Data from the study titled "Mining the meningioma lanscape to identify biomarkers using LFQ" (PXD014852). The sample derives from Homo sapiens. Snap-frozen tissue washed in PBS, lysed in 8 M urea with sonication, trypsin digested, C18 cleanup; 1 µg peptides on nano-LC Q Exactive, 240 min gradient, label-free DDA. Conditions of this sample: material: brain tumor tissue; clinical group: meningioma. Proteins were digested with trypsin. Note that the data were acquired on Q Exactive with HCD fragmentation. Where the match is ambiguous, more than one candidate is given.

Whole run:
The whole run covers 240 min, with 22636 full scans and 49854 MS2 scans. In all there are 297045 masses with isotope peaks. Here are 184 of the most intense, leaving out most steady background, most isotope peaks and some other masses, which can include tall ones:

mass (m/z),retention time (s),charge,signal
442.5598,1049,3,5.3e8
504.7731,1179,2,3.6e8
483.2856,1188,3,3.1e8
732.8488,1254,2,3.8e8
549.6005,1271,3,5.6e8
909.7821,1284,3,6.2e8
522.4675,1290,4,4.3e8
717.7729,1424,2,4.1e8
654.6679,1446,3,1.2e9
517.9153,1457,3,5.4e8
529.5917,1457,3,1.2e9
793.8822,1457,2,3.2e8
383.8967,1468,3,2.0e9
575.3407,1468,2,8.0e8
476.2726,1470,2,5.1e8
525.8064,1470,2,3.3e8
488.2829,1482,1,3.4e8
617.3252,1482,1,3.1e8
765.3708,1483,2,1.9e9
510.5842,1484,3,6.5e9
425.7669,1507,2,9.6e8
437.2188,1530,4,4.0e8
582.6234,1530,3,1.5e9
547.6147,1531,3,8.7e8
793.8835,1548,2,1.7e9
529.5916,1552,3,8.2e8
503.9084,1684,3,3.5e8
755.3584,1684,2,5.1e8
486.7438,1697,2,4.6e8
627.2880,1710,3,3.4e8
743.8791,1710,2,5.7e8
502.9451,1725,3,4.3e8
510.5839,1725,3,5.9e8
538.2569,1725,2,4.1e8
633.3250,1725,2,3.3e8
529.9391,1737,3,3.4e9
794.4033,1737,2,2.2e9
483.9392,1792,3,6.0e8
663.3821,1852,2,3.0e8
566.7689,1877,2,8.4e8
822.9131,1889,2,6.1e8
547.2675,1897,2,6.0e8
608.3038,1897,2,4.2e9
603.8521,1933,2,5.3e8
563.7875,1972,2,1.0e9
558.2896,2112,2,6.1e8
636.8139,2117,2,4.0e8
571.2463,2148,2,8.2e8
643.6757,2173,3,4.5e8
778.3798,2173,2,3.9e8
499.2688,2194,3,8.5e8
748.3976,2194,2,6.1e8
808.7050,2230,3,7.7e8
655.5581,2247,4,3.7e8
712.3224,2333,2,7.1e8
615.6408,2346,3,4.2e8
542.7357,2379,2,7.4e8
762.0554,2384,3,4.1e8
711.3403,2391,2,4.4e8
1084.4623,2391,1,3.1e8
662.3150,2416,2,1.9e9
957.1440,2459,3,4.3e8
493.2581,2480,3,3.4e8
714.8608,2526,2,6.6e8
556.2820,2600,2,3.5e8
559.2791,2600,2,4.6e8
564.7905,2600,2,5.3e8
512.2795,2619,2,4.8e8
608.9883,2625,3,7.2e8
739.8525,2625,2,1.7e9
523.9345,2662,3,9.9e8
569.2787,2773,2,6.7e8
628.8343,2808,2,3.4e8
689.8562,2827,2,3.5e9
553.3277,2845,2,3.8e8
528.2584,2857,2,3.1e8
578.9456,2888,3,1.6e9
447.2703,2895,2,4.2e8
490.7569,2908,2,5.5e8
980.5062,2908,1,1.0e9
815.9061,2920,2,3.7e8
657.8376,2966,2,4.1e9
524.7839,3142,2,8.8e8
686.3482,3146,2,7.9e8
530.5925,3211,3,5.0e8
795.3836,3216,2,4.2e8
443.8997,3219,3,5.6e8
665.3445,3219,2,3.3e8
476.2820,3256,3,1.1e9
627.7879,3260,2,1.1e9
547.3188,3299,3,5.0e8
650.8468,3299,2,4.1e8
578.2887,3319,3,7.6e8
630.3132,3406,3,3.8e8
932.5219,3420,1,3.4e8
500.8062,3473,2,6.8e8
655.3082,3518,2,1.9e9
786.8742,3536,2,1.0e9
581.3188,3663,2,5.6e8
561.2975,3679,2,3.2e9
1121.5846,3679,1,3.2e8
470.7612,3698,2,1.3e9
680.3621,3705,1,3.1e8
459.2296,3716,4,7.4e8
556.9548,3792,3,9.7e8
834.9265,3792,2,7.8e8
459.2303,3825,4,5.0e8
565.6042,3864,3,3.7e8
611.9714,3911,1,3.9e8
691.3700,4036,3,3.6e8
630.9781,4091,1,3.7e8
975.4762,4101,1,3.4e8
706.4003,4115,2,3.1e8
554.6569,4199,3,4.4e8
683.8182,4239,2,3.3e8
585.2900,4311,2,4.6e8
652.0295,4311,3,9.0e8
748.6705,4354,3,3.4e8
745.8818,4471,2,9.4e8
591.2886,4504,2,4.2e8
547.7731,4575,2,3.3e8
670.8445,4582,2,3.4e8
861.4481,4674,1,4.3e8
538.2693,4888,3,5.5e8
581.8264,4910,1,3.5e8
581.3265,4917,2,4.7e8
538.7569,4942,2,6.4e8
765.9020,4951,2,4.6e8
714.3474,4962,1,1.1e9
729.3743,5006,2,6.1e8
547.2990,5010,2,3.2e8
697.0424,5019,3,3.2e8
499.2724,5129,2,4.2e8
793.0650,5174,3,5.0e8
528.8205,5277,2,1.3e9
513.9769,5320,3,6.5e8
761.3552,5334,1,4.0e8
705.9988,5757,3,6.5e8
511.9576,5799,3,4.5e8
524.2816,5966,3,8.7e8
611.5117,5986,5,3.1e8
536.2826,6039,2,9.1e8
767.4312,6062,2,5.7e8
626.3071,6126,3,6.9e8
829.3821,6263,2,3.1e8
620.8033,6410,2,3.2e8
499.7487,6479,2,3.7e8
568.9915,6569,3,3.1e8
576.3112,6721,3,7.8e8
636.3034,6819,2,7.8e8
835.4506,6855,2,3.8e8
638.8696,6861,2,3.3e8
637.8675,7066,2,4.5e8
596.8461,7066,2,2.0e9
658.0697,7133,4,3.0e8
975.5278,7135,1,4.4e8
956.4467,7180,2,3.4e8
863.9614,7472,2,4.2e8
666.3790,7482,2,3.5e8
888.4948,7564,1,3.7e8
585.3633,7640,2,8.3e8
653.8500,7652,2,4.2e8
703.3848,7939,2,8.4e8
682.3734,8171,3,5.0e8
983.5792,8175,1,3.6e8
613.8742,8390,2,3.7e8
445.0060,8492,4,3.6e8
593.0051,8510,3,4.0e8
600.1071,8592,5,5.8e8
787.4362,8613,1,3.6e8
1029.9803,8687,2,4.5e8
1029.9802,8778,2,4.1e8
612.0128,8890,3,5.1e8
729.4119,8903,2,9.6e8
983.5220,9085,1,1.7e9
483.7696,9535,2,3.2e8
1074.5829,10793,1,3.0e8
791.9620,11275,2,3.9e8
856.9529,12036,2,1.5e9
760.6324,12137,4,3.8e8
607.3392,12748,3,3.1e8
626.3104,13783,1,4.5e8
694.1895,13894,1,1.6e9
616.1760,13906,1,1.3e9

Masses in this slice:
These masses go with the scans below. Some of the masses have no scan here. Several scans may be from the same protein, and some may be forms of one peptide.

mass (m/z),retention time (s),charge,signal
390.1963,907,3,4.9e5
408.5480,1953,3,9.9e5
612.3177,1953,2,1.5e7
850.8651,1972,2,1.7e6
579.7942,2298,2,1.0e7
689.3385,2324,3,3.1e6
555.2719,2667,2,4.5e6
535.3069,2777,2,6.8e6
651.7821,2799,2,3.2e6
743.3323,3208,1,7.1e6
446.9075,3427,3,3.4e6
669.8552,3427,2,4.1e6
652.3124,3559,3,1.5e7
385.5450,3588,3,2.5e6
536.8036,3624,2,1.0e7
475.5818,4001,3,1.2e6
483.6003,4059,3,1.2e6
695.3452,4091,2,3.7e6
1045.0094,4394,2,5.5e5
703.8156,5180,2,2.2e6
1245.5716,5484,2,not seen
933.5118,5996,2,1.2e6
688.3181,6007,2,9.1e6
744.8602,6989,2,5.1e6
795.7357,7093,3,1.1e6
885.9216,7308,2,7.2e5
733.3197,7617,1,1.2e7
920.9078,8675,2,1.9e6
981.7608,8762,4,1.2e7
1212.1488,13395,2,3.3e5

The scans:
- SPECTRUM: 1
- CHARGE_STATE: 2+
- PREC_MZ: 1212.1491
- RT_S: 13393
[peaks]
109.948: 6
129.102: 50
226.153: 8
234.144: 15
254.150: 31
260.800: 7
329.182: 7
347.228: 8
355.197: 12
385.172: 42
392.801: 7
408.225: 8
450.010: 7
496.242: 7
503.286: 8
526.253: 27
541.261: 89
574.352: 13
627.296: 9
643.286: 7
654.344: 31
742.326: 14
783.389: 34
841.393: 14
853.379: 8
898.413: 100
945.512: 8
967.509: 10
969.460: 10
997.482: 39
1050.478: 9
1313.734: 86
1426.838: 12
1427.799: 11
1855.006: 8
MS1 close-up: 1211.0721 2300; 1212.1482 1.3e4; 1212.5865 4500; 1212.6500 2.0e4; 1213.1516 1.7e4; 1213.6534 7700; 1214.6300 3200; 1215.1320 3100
Proposed peptide: [Carbamidomethyl]-VPTADLEDVLPLAEDITNILSK
Assignment confidence: 75%
Not ruled out: another sequence or form (prob. 25%)
Labelled peaks: a1 129.102 | a2 226.153 | y2 234.144 | b2 254.150 | internal ITN 329.182 | y3 347.228 | b3 355.197 | internal PTAD 385.172 | b4-H2O 408.225 | internal PLAED 526.253 | b5 541.261 | y5 574.352 | internal PTADLE 627.296 | b6 654.344 | b7 783.389 | b8 898.413 | b9 997.482 | y12 1313.734

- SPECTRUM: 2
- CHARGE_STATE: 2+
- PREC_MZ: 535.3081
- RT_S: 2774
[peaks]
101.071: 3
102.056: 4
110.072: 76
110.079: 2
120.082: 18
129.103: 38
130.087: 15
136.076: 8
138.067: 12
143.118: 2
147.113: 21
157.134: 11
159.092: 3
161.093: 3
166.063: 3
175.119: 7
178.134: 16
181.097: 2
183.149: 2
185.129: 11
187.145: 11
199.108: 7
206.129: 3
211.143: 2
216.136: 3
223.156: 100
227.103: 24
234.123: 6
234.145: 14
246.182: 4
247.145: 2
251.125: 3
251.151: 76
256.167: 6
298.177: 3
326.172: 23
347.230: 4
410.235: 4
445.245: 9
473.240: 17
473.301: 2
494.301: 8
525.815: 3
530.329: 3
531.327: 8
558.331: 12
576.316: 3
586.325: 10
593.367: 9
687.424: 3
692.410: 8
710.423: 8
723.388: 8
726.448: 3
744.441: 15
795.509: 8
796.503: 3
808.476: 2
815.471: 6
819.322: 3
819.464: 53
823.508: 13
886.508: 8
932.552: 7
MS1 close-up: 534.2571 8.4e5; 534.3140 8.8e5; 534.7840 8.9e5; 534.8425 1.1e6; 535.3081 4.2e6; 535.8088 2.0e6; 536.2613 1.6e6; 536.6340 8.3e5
Proposed peptide: HLPEVFLSK
Assignment confidence: 99%
Not ruled out: none close
Labelled peaks: E immonium 102.056 | H immonium 110.072 | F immonium 120.082 | y1-H2O 129.103 | y1-NH3 130.087 | y1 147.113 | internal LP-CO 183.149 | internal PE-CO 199.108 | internal LP 211.143 | y2-H2O 216.136 | a2 223.156 | internal PE 227.103 | y2 234.145 | internal VF 247.145 | b2 251.151 | internal PEV 326.172 | y3 347.230 | y7²⁺ 410.235 | internal PEVF 473.240 | y4 494.301 | b5 576.316 | internal PEVFL 586.325 | y5 593.367 | b6 723.388 | y7 819.464 | y8 932.552

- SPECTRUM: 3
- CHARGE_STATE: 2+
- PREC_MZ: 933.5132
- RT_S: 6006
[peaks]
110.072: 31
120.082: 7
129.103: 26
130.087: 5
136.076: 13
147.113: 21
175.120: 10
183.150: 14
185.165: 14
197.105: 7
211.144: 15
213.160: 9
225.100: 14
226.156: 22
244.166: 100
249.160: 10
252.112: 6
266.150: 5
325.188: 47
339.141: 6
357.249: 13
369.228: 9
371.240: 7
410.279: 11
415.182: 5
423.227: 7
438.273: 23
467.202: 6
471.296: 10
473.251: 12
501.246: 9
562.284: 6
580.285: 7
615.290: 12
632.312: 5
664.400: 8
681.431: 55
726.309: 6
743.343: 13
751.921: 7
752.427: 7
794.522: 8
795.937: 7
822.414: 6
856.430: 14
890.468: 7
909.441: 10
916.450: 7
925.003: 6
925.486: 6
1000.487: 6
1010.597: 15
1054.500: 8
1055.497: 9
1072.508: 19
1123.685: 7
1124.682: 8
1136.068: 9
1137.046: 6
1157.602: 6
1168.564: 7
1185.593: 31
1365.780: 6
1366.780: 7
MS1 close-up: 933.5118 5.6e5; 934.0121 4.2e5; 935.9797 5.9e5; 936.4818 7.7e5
Proposed peptide: YLSHNQLSEIPLNLPK
Assignment confidence: 99%
Not ruled out: none close
Labelled peaks: H immonium 110.072 | y1-H2O 129.103 | y1-NH3 130.087 | Y immonium 136.076 | y1 147.113 | internal IP-CO 183.150 | internal SH-CO 197.105 | internal IP 211.144 | internal SH 225.100 | y2-H2O 226.156 | y2 244.166 | a2 249.160 | internal HN 252.112 | internal PLN 325.188 | internal SHN 339.141 | y3 357.249 | internal IPLN 438.273 | internal SHNQ 467.202 | y4 471.296 | a4 473.251 | b4 501.246 | b5 615.290 | y6-NH3 664.400 | y6 681.431 | b6 743.343 | y13²⁺ 751.921 | y13²⁺ 13C 752.427 | y7 794.522 | b7 856.430 | parent-NH3²⁺ 925.003 | y9 1010.597 | b9-H2O 1054.500 | b9-NH3 1055.497 | b9 1072.508 | y10 1123.685 | y10 13C 1124.682 | a10 1157.602 | b10-NH3 1168.564 | b10 1185.593 | y12 1365.780 | y12 13C 1366.780

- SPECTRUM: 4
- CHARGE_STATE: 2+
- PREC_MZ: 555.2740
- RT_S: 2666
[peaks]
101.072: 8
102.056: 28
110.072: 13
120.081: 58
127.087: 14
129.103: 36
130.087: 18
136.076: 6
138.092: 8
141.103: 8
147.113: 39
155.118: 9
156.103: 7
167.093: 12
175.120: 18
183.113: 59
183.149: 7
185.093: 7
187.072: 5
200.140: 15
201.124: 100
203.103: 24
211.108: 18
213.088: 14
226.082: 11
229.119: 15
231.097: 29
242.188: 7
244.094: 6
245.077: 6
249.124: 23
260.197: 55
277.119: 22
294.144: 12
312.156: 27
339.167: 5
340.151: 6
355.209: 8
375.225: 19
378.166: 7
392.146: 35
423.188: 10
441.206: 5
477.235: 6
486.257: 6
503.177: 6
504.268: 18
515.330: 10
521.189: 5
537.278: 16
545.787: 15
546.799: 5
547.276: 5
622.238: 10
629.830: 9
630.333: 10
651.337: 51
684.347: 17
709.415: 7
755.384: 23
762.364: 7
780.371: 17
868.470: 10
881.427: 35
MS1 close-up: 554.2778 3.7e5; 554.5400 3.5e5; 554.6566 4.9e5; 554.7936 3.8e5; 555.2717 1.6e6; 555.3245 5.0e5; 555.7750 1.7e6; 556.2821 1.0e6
Proposed peptide: EVTEFEDIK
Assignment confidence: 99%
Not ruled out: none close
Labelled peaks: a1 102.056 | F immonium 120.081 | y1-H2O 129.103 | y1-NH3 130.087 | y1 147.113 | a2 201.124 | internal TE-CO 203.103 | b2-H2O 211.108 | internal TE-H2O 213.088 | b2 229.119 | internal TE 231.097 | y2-H2O 242.188 | internal ED 245.077 | internal EF-CO 249.124 | y2 260.197 | internal EF 277.119 | b3-H2O 312.156 | y3 375.225 | internal TEF 378.166 | internal FED 392.146 | internal VTEF 477.235 | y4-H2O 486.257 | y4 504.268 | internal EFED 521.189 | y5 651.337 | y6-H2O 762.364 | y7 881.427

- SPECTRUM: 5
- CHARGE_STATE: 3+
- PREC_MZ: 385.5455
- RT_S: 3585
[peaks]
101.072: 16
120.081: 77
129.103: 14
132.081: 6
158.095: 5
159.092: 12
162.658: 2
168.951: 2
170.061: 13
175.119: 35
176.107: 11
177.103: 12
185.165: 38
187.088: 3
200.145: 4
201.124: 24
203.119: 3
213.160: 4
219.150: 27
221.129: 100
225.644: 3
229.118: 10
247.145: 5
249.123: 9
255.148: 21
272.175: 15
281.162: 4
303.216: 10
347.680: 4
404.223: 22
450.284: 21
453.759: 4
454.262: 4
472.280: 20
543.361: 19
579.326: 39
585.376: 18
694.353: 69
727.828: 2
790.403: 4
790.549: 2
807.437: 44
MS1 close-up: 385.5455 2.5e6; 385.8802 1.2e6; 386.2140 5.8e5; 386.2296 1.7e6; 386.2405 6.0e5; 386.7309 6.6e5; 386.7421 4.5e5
Proposed peptide: TFVLDEFKR
Assignment confidence: 99%
Not ruled out: none close
Labelled peaks: F immonium 120.081 | y1-NH3 158.095 | y1 175.119 | internal VL-CO 185.165 | internal LD-CO 201.124 | internal VL 213.160 | internal FV-CO 219.150 | a2 221.129 | y3²⁺ 225.644 | internal LD 229.118 | internal FV 247.145 | b2 249.123 | y4-H2O²⁺ 281.162 | y2 303.216 | y5²⁺ 347.680 | y6²⁺ 404.223 | y3 450.284 | y7²⁺ 453.759 | y7²⁺ 13C 454.262 | y4 579.326 | y5 694.353 | y6-NH3 790.403 | y6 807.437

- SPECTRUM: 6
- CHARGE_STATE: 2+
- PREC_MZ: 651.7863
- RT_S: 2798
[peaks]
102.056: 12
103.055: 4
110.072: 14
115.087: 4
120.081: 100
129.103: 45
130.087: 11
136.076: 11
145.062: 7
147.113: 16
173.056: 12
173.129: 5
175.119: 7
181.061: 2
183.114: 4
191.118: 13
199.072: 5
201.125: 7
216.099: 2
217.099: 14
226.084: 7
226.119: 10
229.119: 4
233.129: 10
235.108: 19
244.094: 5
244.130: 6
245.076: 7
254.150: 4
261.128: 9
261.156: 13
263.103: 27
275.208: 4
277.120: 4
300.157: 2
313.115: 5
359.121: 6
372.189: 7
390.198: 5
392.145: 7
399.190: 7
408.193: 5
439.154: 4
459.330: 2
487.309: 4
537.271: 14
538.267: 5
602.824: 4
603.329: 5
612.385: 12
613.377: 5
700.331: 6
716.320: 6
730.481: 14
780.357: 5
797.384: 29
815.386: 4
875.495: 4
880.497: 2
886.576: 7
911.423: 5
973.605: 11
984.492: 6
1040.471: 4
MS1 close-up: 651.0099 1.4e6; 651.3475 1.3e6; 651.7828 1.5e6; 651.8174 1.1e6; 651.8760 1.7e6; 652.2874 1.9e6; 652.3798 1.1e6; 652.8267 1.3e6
Proposed peptide: FDENPYFENK
Assignment confidence: 99%
Not ruled out: none close
Labelled peaks: E immonium 102.056 | F immonium 120.081 | y1-H2O 129.103 | y1-NH3 130.087 | Y immonium 136.076 | y1 147.113 | internal EN-CO 216.099 | internal EN-H2O 226.084 | a2 235.108 | internal EN 244.094 | y2-NH3 244.130 | internal DE 245.076 | y2 261.156 | b2 263.103 | internal FE 277.120 | internal DEN 359.121 | y3-H2O 372.189 | y3 390.198 | b3 392.145 | y6²⁺ 399.190 | internal PYF 408.193 | y4 537.271 | y5 700.331 | y6-NH3 780.357 | y6 797.384 | y7 911.423 | y8 1040.471

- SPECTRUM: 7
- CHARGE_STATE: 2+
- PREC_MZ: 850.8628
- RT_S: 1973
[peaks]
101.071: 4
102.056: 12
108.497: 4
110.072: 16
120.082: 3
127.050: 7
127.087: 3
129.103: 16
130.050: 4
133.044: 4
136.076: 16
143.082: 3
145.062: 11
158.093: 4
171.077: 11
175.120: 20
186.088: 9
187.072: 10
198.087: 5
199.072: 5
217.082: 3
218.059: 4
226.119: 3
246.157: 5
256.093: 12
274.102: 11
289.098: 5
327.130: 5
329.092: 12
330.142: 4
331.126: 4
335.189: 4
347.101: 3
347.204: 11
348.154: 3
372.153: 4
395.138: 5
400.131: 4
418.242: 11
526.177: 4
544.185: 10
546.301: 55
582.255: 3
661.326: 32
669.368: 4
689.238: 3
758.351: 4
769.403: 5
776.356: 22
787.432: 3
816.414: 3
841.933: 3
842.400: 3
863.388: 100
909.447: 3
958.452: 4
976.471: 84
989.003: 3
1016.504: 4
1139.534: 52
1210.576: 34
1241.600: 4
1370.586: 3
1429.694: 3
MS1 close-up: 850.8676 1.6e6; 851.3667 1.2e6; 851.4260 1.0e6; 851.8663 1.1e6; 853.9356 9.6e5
Proposed peptide: GSEGC[Carbamidomethyl]AYLSDDGAATAR
Assignment confidence: 99%
Not ruled out: none close
Labelled peaks: E immonium 102.056 | b2-H2O 127.050 | C(cam) immonium 133.044 | Y immonium 136.076 | internal AA 143.082 | b2 145.062 | y1-NH3 158.093 | y1 175.120 | internal EG 187.072 | internal SE-H2O 199.072 | internal SE 217.082 | internal GC[Carbamidomethyl] 218.059 | y2 246.157 | b3-H2O 256.093 | b3 274.102 | internal GC[Carbamidomethyl]A 289.098 | internal EGC[Carbamidomethyl]-H2O 329.092 | b4 331.126 | internal EGC[Carbamidomethyl] 347.101 | y3 347.204 | internal C[Carbamidomethyl]AY 395.138 | y4 418.242 | b6-H2O 544.185 | y6 546.301 | y7 661.326 | y8-H2O 758.351 | y8 776.356 | y9 863.388 | y10 976.471 | y11 1139.534 | y12 1210.576

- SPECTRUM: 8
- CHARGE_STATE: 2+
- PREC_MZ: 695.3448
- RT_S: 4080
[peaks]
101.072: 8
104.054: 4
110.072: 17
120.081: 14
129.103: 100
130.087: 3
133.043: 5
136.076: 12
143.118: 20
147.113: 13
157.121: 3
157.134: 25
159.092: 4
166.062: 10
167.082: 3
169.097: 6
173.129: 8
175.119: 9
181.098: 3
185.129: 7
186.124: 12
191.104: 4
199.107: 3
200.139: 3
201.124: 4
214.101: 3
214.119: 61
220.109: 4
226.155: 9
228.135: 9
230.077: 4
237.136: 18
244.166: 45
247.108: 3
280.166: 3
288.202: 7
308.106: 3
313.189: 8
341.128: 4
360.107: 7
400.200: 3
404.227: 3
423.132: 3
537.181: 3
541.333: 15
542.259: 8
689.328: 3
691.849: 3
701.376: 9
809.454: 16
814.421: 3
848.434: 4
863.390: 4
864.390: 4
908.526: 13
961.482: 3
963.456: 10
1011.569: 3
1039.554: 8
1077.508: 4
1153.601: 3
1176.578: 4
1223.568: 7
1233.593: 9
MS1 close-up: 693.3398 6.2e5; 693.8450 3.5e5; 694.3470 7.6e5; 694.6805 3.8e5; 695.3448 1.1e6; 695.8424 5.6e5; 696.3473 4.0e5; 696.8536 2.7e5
Proposed peptide: [Carbamidomethyl]-VGVNDFC[Carbamidomethyl]PTVPK
Assignment confidence: 85%
Not ruled out: another sequence or form (prob. 15%)
Labelled peaks: F immonium 120.081 | a1 129.103 | y1-NH3 130.087 | C(cam) immonium 133.043 | y1 147.113 | internal TV-CO 173.129 | internal PT-H2O 181.098 | a2 186.124 | internal PT 199.107 | internal TV 201.124 | b2 214.119 | y2-H2O 226.155 | internal ND 230.077 | y2 244.166 | internal FC[Carbamidomethyl] 308.106 | b3 313.189 | internal DFC[Carbamidomethyl] 423.132 | internal NDFC[Carbamidomethyl] 537.181 | y5 541.333 | b5 542.259 | b6 689.328 | y6 701.376 | y7 848.434 | y8 963.456 | y9 1077.508 | y10 1176.578 | y11 1233.593

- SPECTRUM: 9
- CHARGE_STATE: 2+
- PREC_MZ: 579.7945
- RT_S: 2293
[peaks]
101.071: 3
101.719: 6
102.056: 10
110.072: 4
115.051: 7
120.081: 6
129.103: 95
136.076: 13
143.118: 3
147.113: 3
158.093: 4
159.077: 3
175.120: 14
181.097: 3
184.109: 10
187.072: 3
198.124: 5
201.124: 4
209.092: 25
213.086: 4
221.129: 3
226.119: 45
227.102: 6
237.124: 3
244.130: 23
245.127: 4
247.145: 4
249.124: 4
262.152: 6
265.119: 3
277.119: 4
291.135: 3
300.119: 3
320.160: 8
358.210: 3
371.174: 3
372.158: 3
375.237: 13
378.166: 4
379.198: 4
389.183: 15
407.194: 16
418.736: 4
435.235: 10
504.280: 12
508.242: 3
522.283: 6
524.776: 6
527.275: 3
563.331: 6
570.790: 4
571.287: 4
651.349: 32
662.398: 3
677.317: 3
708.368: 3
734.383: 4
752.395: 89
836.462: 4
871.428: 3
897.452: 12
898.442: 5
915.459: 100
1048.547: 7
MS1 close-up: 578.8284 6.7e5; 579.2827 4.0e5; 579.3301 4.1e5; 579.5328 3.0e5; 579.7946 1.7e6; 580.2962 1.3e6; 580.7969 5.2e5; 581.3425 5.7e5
Proposed peptide: DKYTFELSR
Assignment confidence: 99%
Not ruled out: none close
Labelled peaks: E immonium 102.056 | F immonium 120.081 | Y immonium 136.076 | y1-NH3 158.093 | y1 175.120 | internal LS 201.124 | internal TF-CO 221.129 | b2-H2O 226.119 | b2-NH3 227.102 | internal YT-CO 237.124 | b2 244.130 | y2-NH3 245.127 | internal TF 249.124 | y2 262.152 | internal YT 265.119 | internal FE 277.119 | y3-NH3 358.210 | y3 375.237 | internal TFE 378.166 | a3 379.198 | b3-H2O 389.183 | b3 407.194 | y4 504.280 | b4 508.242 | y8²⁺ 522.283 | parent-H2O²⁺ 570.790 | parent-NH3²⁺ 571.287 | y5 651.349 | y6-H2O 734.383 | y6 752.395 | y7-NH3 898.442 | y7 915.459

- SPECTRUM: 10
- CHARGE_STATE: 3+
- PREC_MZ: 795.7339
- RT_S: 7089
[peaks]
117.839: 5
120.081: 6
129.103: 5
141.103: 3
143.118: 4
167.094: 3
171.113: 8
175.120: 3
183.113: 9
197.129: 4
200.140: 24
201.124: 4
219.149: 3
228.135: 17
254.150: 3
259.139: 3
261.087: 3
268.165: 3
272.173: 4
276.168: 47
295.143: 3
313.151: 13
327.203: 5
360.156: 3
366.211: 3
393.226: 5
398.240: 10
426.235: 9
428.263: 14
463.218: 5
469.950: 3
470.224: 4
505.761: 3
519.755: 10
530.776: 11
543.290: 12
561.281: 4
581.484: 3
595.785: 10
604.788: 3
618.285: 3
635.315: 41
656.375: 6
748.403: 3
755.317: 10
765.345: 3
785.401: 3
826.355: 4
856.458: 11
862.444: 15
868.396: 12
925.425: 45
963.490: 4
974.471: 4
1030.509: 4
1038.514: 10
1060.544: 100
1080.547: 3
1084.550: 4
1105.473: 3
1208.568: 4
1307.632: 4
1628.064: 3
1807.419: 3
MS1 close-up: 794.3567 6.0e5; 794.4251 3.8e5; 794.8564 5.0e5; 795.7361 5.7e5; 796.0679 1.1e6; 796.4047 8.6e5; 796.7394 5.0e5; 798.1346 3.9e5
Proposed peptide: [Carbamidomethyl]-VVHC[Carbamidomethyl]SDLGLTSVPTNIPFDTR
Assignment confidence: 60%
Not ruled out: VVH[Carbamidomethyl]C[Carbamidomethyl]SDLGLTSVPTNIPFDTR (prob. 10%); another sequence or form (prob. 30%)
Localization is not certain.
Labelled peaks, assuming the first: F immonium 120.081 | a1 129.103 | internal LG-CO 143.118 | internal LG 171.113 | y1 175.120 | internal VP 197.129 | internal NI-CO 200.140 | internal NI 228.135 | y2-NH3 259.139 | y2 276.168 | internal PTN-H2O 295.143 | internal PTN 313.151 | internal PFD 360.156 | b3 393.226 | internal PTNI 426.235 | b8²⁺ 463.218 | b9²⁺ 519.755 | y9²⁺ 530.776 | b10-H2O²⁺ 561.281 | b11-H2O²⁺ 604.788 | y5-NH3 618.285 | y5 635.315 | y6 748.403 | b6 755.317 | y7 862.444 | b7 868.396 | b8 925.425 | y8 963.490 | b9 1038.514 | y9 1060.544 | b11-H2O 1208.568 | b12-H2O 1307.632

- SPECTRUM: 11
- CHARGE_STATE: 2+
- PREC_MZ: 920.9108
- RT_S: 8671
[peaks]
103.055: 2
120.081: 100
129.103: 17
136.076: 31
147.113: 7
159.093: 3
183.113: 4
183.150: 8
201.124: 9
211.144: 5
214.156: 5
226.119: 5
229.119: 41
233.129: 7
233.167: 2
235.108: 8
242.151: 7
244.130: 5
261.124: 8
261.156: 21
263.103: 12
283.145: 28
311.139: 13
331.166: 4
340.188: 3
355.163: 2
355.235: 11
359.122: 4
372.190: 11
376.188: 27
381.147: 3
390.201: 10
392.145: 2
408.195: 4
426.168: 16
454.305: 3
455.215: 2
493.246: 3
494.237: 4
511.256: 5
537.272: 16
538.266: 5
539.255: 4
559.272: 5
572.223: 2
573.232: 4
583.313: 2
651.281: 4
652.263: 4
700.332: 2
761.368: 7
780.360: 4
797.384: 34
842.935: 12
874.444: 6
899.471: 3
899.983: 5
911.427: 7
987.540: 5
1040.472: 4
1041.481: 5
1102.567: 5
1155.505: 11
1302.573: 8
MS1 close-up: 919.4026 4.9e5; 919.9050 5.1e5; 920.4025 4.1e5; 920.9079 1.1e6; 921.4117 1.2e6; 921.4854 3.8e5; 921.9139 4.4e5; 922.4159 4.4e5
Relative to scan 6, the neutral mass is about 538.25 Da heavier. Shared peaks include that scan's y1, y2, y3, y4, y5, y6, y7 and y8.
Proposed peptide: IDFYFDENPYFENK
Assignment confidence: 99%
Not ruled out: none close
Labelled peaks: F immonium 120.081 | y1-H2O 129.103 | Y immonium 136.076 | y1 147.113 | a2 201.124 | b2 229.119 | internal PY-CO 233.129 | internal DF-CO 235.108 | y2-NH3 244.130 | internal PY 261.124 | y2 261.156 | internal DF 263.103 | internal FY-CO 283.145 | internal FY 311.139 | internal DEN 359.122 | y3-H2O 372.190 | b3 376.188 | y3 390.201 | internal FDE 392.145 | internal PYF 408.195 | internal DFY 426.168 | a4 511.256 | y4 537.272 | b4 539.255 | internal PYFEN 651.281 | y5 700.332 | y6-NH3 780.360 | y6 797.384 | y7 911.427 | y8 1040.472 | y8 13C 1041.481 | y9 1155.505 | y10 1302.573

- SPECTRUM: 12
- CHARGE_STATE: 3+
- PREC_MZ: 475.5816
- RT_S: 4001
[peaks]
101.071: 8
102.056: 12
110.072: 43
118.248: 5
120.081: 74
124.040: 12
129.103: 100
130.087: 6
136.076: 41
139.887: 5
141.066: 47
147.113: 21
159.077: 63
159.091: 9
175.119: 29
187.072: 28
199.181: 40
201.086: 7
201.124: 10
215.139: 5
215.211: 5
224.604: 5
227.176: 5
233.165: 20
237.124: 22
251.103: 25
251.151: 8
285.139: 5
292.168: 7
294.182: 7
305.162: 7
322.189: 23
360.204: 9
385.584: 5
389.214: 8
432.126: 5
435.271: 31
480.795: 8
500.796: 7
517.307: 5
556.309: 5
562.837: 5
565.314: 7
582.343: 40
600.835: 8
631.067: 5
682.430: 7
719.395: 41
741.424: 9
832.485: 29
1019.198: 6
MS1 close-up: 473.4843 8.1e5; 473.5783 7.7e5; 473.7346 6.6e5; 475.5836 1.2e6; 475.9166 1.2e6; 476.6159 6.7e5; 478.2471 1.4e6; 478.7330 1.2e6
Proposed peptide: GEDYKLHFIFR
Assignment confidence: 99%
Not ruled out: none close
Labelled peaks: E immonium 102.056 | H immonium 110.072 | F immonium 120.081 | Y immonium 136.076 | a2 159.077 | y1 175.119 | b2 187.072 | internal LH 251.151 | internal YK 292.168 | y2-NH3 305.162 | y2 322.189 | y5²⁺ 360.204 | y3 435.271 | y7²⁺ 480.795 | y4-NH3 565.314 | y4 582.343 | y5 719.395 | y6 832.485

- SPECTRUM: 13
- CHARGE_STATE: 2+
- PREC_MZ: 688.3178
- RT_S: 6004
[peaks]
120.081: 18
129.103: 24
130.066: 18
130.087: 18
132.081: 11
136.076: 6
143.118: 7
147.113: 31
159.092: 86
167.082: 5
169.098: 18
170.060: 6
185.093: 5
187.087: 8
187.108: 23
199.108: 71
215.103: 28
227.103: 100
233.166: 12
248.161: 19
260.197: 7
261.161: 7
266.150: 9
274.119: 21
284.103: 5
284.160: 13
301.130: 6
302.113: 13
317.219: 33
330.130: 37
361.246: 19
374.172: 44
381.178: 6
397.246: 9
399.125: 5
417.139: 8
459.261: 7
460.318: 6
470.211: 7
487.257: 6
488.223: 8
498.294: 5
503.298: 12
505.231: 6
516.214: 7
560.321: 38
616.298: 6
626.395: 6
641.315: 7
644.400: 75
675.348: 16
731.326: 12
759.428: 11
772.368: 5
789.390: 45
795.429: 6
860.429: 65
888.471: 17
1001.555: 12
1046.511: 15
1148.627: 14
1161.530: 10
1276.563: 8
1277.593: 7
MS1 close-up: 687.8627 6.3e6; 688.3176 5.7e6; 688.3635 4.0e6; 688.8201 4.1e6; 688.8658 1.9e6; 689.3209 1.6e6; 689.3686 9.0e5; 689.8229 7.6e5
Proposed peptide: VDDWANDGWGLK
Assignment confidence: 99%
Not ruled out: none close
Labelled peaks: y1-H2O 129.103 | y1-NH3 130.087 | y1 147.113 | W immonium 159.092 | a2 187.108 | b2 215.103 | y2 260.197 | internal DW-CO 274.119 | internal GWG 301.130 | internal DW 302.113 | y3 317.219 | b3 330.130 | internal DDW 417.139 | y4 503.298 | b4 516.214 | y5 560.321 | y6 675.348 | y7-NH3 772.368 | y7 789.390 | y8 860.429 | y9 1046.511 | y10 1161.530 | y11 1276.563

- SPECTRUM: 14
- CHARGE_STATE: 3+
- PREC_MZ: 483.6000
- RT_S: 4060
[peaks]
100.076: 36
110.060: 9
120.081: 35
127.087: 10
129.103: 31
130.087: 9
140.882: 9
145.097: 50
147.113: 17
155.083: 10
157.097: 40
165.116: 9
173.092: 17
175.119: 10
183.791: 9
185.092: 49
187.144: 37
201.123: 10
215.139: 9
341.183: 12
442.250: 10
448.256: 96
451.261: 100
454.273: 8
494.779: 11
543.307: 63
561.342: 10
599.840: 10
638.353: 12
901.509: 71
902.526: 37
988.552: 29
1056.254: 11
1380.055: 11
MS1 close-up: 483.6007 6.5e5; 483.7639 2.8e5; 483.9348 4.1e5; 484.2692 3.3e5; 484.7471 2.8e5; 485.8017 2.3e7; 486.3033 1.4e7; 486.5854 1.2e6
Proposed peptide: unknown

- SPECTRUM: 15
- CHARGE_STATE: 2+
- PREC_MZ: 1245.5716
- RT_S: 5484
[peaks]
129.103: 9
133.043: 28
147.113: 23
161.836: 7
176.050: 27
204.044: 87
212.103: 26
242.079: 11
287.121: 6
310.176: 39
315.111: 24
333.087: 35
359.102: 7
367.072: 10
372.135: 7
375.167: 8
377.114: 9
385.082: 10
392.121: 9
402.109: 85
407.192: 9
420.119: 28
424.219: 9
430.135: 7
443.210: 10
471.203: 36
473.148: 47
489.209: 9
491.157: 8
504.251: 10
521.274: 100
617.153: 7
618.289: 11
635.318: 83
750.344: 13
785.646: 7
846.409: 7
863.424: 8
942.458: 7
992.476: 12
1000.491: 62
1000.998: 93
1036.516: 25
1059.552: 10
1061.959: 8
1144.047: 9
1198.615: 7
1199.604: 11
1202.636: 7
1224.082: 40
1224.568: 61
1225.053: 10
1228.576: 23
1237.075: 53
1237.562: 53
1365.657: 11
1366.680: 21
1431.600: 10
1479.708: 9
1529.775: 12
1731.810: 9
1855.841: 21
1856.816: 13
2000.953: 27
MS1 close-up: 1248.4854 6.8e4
Proposed peptide: [Carbamyl]-C[Carbamidomethyl]ESAPGC[Carbamidomethyl]GVWQRPVIDNPNYK
Assignment confidence: 90%
Not ruled out: none close
Labelled peaks: y1-H2O 129.103 | C(cam) immonium 133.043 | y1 147.113 | a1 176.050 | b1 204.044 | internal NP 212.103 | y2 310.176 | internal PGC[Carbamidomethyl] 315.111 | b2 333.087 | internal PGC[Carbamidomethyl]G 372.135 | internal PNY 375.167 | a3 392.121 | b3-H2O 402.109 | y3-NH3 407.192 | b3 420.119 | y3 424.219 | internal PGC[Carbamidomethyl]GV 471.203 | b4-H2O 473.148 | internal NPNY 489.209 | b4 491.157 | y4-NH3 504.251 | y4 521.274 | y5-NH3 618.289 | y5 635.318 | y6 750.344 | y7-NH3 846.409 | y7 863.424 | y17²⁺ 1000.491 | y17²⁺ 13C 1000.998 | y9 1059.552 | y20²⁺ 1144.047 | y10-NH3 1198.615 | b12 1431.600 | y12 1529.775 | b16 1855.841

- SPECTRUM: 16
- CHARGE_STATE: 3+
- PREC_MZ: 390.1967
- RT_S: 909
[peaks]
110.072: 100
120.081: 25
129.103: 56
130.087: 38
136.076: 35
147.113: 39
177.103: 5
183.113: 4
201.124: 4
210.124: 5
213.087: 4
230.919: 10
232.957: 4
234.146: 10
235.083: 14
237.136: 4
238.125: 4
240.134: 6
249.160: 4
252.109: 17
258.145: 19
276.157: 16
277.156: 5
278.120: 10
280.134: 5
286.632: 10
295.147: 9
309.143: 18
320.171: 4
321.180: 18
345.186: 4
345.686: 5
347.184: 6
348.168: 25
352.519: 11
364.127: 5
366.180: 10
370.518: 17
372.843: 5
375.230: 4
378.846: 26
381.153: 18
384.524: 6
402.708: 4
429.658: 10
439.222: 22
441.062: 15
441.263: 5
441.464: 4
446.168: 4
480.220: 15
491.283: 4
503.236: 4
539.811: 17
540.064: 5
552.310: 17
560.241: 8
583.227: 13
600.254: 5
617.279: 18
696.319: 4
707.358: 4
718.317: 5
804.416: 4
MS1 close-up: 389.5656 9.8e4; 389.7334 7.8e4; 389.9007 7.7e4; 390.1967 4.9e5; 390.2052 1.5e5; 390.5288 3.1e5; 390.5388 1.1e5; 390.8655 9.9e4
Proposed peptide: NHEVHIYEK
Assignment confidence: 99%
Not ruled out: none close
Labelled peaks: H immonium 110.072 | y1-H2O 129.103 | y1-NH3 130.087 | Y immonium 136.076 | y1 147.113 | b2-NH3 235.083 | internal VH 237.136 | internal IY-CO 249.160 | b2 252.109 | y2-H2O 258.145 | y2 276.157 | internal IY 277.156 | b5²⁺ 309.143 | y5²⁺ 345.186 | internal HEV-H2O 348.168 | b3-NH3 364.127 | internal HEV 366.180 | b3 381.153 | parent-NH3³⁺ 384.524 | y3 439.222 | b4 480.220 | internal HEVH 503.236 | y4 552.310 | b5-NH3 600.254 | b5 617.279

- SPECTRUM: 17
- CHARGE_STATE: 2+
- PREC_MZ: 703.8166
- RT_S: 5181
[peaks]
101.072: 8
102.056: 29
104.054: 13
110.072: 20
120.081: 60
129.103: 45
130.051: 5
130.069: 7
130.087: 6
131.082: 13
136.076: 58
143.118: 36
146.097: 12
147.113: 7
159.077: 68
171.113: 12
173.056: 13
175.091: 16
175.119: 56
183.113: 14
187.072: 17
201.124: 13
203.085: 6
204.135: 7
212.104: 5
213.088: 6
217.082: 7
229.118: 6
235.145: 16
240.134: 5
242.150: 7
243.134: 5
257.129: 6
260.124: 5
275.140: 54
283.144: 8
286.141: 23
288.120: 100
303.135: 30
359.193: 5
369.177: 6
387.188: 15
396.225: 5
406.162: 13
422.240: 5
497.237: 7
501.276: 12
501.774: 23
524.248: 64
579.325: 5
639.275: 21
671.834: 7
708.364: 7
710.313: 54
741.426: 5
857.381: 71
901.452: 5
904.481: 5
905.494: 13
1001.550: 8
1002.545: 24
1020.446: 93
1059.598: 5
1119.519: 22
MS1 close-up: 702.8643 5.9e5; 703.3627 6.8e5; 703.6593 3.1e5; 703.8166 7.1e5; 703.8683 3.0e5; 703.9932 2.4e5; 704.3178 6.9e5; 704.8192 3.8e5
Proposed peptide: TGEVYFADSFDR
Assignment confidence: 99%
Not ruled out: none close
Labelled peaks: E immonium 102.056 | F immonium 120.081 | a2 131.082 | Y immonium 136.076 | b2 159.077 | y1 175.119 | internal GE 187.072 | internal EV-CO 201.124 | internal EV 229.118 | a3 260.124 | internal GEV 286.141 | b3 288.120 | a4 359.193 | b4-H2O 369.177 | b4 387.188 | y4 524.248 | y5 639.275 | y6 710.313 | y7 857.381 | y8 1020.446 | y9 1119.519

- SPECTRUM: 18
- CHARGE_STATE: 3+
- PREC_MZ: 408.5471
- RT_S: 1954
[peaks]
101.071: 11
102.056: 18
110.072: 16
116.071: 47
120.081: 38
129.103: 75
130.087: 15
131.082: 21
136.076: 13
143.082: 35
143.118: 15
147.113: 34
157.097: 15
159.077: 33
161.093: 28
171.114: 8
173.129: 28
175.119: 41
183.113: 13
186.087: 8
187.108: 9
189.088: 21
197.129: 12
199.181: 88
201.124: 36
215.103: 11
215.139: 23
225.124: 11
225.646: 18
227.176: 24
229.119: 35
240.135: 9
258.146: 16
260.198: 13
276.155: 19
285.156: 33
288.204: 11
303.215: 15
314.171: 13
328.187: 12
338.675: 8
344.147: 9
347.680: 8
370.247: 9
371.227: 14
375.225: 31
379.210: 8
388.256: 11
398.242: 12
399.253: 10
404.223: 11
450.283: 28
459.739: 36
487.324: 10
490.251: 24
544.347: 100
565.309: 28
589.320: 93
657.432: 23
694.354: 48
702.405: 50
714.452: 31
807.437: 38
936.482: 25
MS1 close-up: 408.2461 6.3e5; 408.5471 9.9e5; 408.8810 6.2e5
Proposed peptide: STVELEDFKR
Assignment confidence: 99%
Not ruled out: none close
Labelled peaks: E immonium 102.056 | F immonium 120.081 | a2 161.093 | y1 175.119 | b2 189.088 | y3²⁺ 225.646 | y2 303.215 | y5-H2O²⁺ 338.675 | y5²⁺ 347.680 | y6²⁺ 404.223 | y3 450.283 | y7-H2O²⁺ 459.739 | y4 565.309 | y5 694.354 | y6 807.437 | y7 936.482

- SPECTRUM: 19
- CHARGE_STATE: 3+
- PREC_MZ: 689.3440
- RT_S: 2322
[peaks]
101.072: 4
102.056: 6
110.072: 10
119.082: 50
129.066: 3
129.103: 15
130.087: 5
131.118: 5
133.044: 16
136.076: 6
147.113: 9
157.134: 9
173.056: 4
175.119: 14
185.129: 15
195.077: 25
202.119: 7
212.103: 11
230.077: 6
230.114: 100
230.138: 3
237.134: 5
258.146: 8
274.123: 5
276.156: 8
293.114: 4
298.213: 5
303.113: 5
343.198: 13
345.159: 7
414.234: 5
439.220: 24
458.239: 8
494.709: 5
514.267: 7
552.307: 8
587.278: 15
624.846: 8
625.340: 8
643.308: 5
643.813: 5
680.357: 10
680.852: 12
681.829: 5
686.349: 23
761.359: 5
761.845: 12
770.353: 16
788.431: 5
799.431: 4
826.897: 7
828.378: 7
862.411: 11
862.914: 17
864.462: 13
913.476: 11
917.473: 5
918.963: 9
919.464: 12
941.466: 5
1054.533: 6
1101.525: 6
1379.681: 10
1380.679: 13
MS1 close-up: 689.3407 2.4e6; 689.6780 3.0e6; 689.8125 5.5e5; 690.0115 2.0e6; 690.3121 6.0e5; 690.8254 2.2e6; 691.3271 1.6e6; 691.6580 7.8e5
Against scan 16, the neutral mass is about 897.44 Da heavier. Shared peaks include scan 16's y1, y2, y3 and y4.
Proposed peptide: TQIAIC[Carbamidomethyl]PNNHEVHIYEK
Assignment confidence: 99%
Not ruled out: none close
Labelled peaks: Q immonium 101.072 | E immonium 102.056 | H immonium 110.072 | y1-H2O 129.103 | y1-NH3 130.087 | C(cam) immonium 133.044 | Y immonium 136.076 | y1 147.113 | internal IA-CO 157.134 | internal IA 185.129 | a2 202.119 | b2-H2O 212.103 | b2 230.114 | internal VH 237.134 | y2-H2O 258.146 | internal IC[Carbamidomethyl] 274.123 | y2 276.156 | internal YE 293.114 | internal IAI 298.213 | b3 343.198 | internal AIC[Carbamidomethyl] 345.159 | b4 414.234 | y3 439.220 | y4 552.307 | y11-NH3²⁺ 681.829 | y12-NH3²⁺ 761.845 | y12²⁺ 770.353 | y6 788.431 | y13²⁺ 826.897 | y14²⁺ 862.411 | y14²⁺ 13C 862.914 | y7 917.473 | y15²⁺ 918.963 | y15²⁺ 13C 919.464 | y8 1054.533 | y11 1379.681 | y11 13C 1380.679

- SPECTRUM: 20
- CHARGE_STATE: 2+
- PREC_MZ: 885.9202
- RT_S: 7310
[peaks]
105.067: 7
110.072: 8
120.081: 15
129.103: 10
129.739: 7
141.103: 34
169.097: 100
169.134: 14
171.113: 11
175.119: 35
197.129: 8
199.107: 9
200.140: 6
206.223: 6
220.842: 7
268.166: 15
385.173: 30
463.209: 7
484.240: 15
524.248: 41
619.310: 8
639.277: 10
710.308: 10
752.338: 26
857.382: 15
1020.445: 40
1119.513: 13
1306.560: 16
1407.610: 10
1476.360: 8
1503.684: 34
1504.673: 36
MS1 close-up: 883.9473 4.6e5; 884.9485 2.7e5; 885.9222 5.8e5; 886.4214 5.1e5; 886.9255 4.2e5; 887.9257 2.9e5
Against scan 17, this peptide measures about 364.21 Da heavier. Recurring here: that scan's y1, y4, y5, y6, y7, y8 and y9.
Proposed peptide: APVPTGEVYFADSFDR
Assignment confidence: 99%
Not ruled out: none close
Labelled peaks: F immonium 120.081 | a2 141.103 | b2 169.097 | internal PV-CO 169.134 | internal PT-CO 171.113 | y1 175.119 | internal PV 197.129 | internal PT 199.107 | b3 268.166 | internal PTGE 385.173 | internal PTGEV 484.240 | y4 524.248 | y5 639.277 | y6 710.308 | y13²⁺ 752.338 | y7 857.382 | y8 1020.445 | y9 1119.513 | y13 1503.684

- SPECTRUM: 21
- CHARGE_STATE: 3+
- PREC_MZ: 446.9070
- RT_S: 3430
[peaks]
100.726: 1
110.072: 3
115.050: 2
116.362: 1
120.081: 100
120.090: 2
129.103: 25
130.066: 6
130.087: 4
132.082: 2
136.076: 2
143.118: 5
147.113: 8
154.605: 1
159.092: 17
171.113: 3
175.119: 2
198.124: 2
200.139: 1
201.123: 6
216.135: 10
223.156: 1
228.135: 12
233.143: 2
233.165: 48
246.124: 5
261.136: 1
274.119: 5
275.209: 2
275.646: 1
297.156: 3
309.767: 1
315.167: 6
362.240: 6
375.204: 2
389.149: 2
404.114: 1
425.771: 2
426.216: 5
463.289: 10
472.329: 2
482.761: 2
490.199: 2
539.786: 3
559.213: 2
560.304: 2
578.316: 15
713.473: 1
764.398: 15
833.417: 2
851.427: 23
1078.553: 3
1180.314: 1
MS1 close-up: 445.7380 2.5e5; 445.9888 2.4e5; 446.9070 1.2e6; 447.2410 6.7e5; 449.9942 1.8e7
Proposed peptide: FIGGLSWDTSKK
Assignment confidence: 99%
Not ruled out: none close
Labelled peaks: internal GG 115.050 | F immonium 120.081 | y1-H2O 129.103 | y1-NH3 130.087 | internal IG-CO 143.118 | y1 147.113 | W immonium 159.092 | internal IG 171.113 | internal SK-H2O 198.124 | internal LS 201.123 | internal SK 216.135 | internal IGG 228.135 | a2 233.165 | internal SW-CO 246.124 | internal SW 274.119 | y2 275.209 | internal GGLS 315.167 | y3 362.240 | b4 375.204 | internal SWD 389.149 | y7²⁺ 426.216 | y4 463.289 | y8²⁺ 482.761 | y10²⁺ 539.786 | y5-H2O 560.304 | y5 578.316 | y6 764.398 | y7-H2O 833.417 | y7 851.427 | y10 1078.553

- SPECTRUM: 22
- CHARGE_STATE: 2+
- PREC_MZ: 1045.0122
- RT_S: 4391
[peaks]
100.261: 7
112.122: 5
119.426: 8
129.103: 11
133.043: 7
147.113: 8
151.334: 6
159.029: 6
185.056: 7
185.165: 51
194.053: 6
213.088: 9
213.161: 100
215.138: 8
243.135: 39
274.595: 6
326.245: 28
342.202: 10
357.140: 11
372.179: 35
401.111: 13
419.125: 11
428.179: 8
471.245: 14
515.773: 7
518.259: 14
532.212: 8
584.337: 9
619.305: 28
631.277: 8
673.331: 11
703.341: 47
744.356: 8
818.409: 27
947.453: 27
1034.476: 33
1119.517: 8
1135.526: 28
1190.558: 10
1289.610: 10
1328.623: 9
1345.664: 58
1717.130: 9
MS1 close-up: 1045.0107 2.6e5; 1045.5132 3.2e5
Proposed peptide: LVIEEC[Carbamidomethyl]PLTSEAQTNDAAK
Assignment confidence: 99%
Not ruled out: none close
Labelled peaks: y1-H2O 129.103 | C(cam) immonium 133.043 | y1 147.113 | a2 185.165 | b2 213.161 | internal LT 215.138 | internal IE 243.135 | b3 326.245 | internal VIE 342.202 | internal IEE 372.179 | internal EEC[Carbamidomethyl]-H2O 401.111 | internal EEC[Carbamidomethyl] 419.125 | internal VIEE 471.245 | y5 518.259 | internal IEEC[Carbamidomethyl] 532.212 | b5 584.337 | y6 619.305 | y13²⁺ 673.331 | b6 744.356 | y8 818.409 | y9 947.453 | y10 1034.476 | y11 1135.526 | y13-NH3 1328.623 | y13 1345.664

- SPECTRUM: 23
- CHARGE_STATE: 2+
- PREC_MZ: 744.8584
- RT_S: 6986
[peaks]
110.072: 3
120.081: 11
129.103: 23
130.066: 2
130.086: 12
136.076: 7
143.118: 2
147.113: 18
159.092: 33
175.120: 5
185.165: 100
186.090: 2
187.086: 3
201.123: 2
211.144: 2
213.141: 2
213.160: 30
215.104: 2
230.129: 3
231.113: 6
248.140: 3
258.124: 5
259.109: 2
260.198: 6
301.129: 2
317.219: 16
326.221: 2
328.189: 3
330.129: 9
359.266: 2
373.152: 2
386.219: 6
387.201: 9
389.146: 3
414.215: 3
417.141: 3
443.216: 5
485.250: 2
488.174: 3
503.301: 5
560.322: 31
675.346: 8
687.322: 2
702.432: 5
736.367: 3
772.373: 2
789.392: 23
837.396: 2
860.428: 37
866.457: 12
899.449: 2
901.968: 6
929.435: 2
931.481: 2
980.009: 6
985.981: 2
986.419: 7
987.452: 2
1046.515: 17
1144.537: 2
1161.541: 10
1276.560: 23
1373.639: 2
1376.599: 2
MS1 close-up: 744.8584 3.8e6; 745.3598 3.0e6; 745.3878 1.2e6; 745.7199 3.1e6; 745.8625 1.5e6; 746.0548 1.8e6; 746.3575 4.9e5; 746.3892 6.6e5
Compared with scan 13, this peptide measures about 113.08 Da heavier. The peaks in common include that scan's y4, y5, y6, y7, y8, y9, y10 and y11. Shifted by that mass: that scan's b2 to 328.189 (b3 here), b3 to 443.216 (b4 here).
Proposed peptide: IVDDWANDGWGLK
Assignment confidence: 99%
Not ruled out: none close
Labelled peaks: y1-H2O 129.103 | y1-NH3 130.086 | y1 147.113 | W immonium 159.092 | a2 185.165 | internal AN 186.090 | b2 213.160 | internal VD 215.104 | internal WA-CO 230.129 | internal WA 258.124 | y2 260.198 | internal GWG 301.129 | y3 317.219 | b3 328.189 | internal VDD 330.129 | internal DWA 373.152 | internal GWGL 414.215 | internal DDW 417.141 | b4 443.216 | y4 503.301 | y5 560.322 | y6 675.346 | y7-NH3 772.373 | y7 789.392 | y8 860.428 | b9 986.419 | y9 1046.515 | y10 1161.541 | y11 1276.560

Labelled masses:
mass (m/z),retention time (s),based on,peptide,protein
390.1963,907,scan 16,NHEVHIYEK,ARPC1B
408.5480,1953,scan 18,STVELEDFKR,ASPN
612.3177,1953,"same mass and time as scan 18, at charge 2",STVELEDFKR,ASPN
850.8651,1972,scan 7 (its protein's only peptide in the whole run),GSEGC[Carbamidomethyl]AYLSDDGAATAR,CLEC2B (rests on one peptide)
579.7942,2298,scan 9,DKYTFELSR,GC
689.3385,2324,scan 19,TQIAIC[Carbamidomethyl]PNNHEVHIYEK,ARPC1B
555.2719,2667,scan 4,EVTEFEDIK,SET (or a close relative)
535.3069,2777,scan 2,HLPEVFLSK,GC
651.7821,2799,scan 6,FDENPYFENK,SET (or a close relative)
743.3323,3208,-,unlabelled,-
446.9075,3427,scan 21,FIGGLSWDTSKK,HNRNPDL
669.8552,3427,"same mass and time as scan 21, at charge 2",FIGGLSWDTSKK,HNRNPDL
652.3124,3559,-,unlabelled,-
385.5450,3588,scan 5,TFVLDEFKR,EEF1G
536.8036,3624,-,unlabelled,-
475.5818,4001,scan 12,GEDYKLHFIFR,CANX (or a close relative)
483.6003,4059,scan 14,unlabelled,-
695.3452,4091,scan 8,[Carbamidomethyl]-VGVNDFC[Carbamidomethyl]PTVPK,ASPN
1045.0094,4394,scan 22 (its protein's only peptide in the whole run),LVIEEC[Carbamidomethyl]PLTSEAQTNDAAK,RFTN2 (rests on one peptide)
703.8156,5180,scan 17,TGEVYFADSFDR,CANX
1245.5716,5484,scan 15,[Carbamyl]-C[Carbamidomethyl]ESAPGC[Carbamidomethyl]GVWQRPVIDNPNYK,CANX
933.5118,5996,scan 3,YLSHNQLSEIPLNLPK,ASPN
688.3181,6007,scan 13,VDDWANDGWGLK,CANX
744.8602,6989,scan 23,IVDDWANDGWGLK,CANX
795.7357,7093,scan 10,[Carbamidomethyl]-VVHC[Carbamidomethyl]SDLGLTSVPTNIPFDTR (uncertain),"ASPN, if the peptide is right"
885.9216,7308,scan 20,APVPTGEVYFADSFDR,CANX
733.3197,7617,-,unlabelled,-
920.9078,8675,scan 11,IDFYFDENPYFENK,SET (or a close relative)
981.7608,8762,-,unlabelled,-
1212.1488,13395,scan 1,[Carbamidomethyl]-VPTADLEDVLPLAEDITNILSK (uncertain),"GC, if the peptide is right"

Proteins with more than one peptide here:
- Scans 2 and 9: 2 peptides of Vitamin D-binding protein (GC, P02774). These scans cover residues 344-352 and 355-363 of its 474 residues. Scan 1 may belong here too.
- Scans 3, 8 and 18: 3 peptides of Asporin (ASPN, Q9BXN1). These scans cover residues 156-171, 254-263 and 327-338 of its 380 residues. Scan 10 may belong here too.
- Scans 4, 6 and 11: 3 peptides of Protein SET (SET, Q01105). These scans cover residues 124-132 and 137-150 of its 290 residues. Each could also come from a close relative.
- Scans 12, 13, 15, 17, 20 and 23: 6 peptides of Calnexin (CANX, P27824). These scans cover residues 62-77, 195-205, 360-380 and 446-458 of its 592 residues. 1 of the peptides could also come from a close relative.
- Scans 16 and 19: 2 peptides of Actin-related protein 2/3 complex subunit 1B (ARPC1B, O15143). These scans cover residues 21-37 of its 372 residues.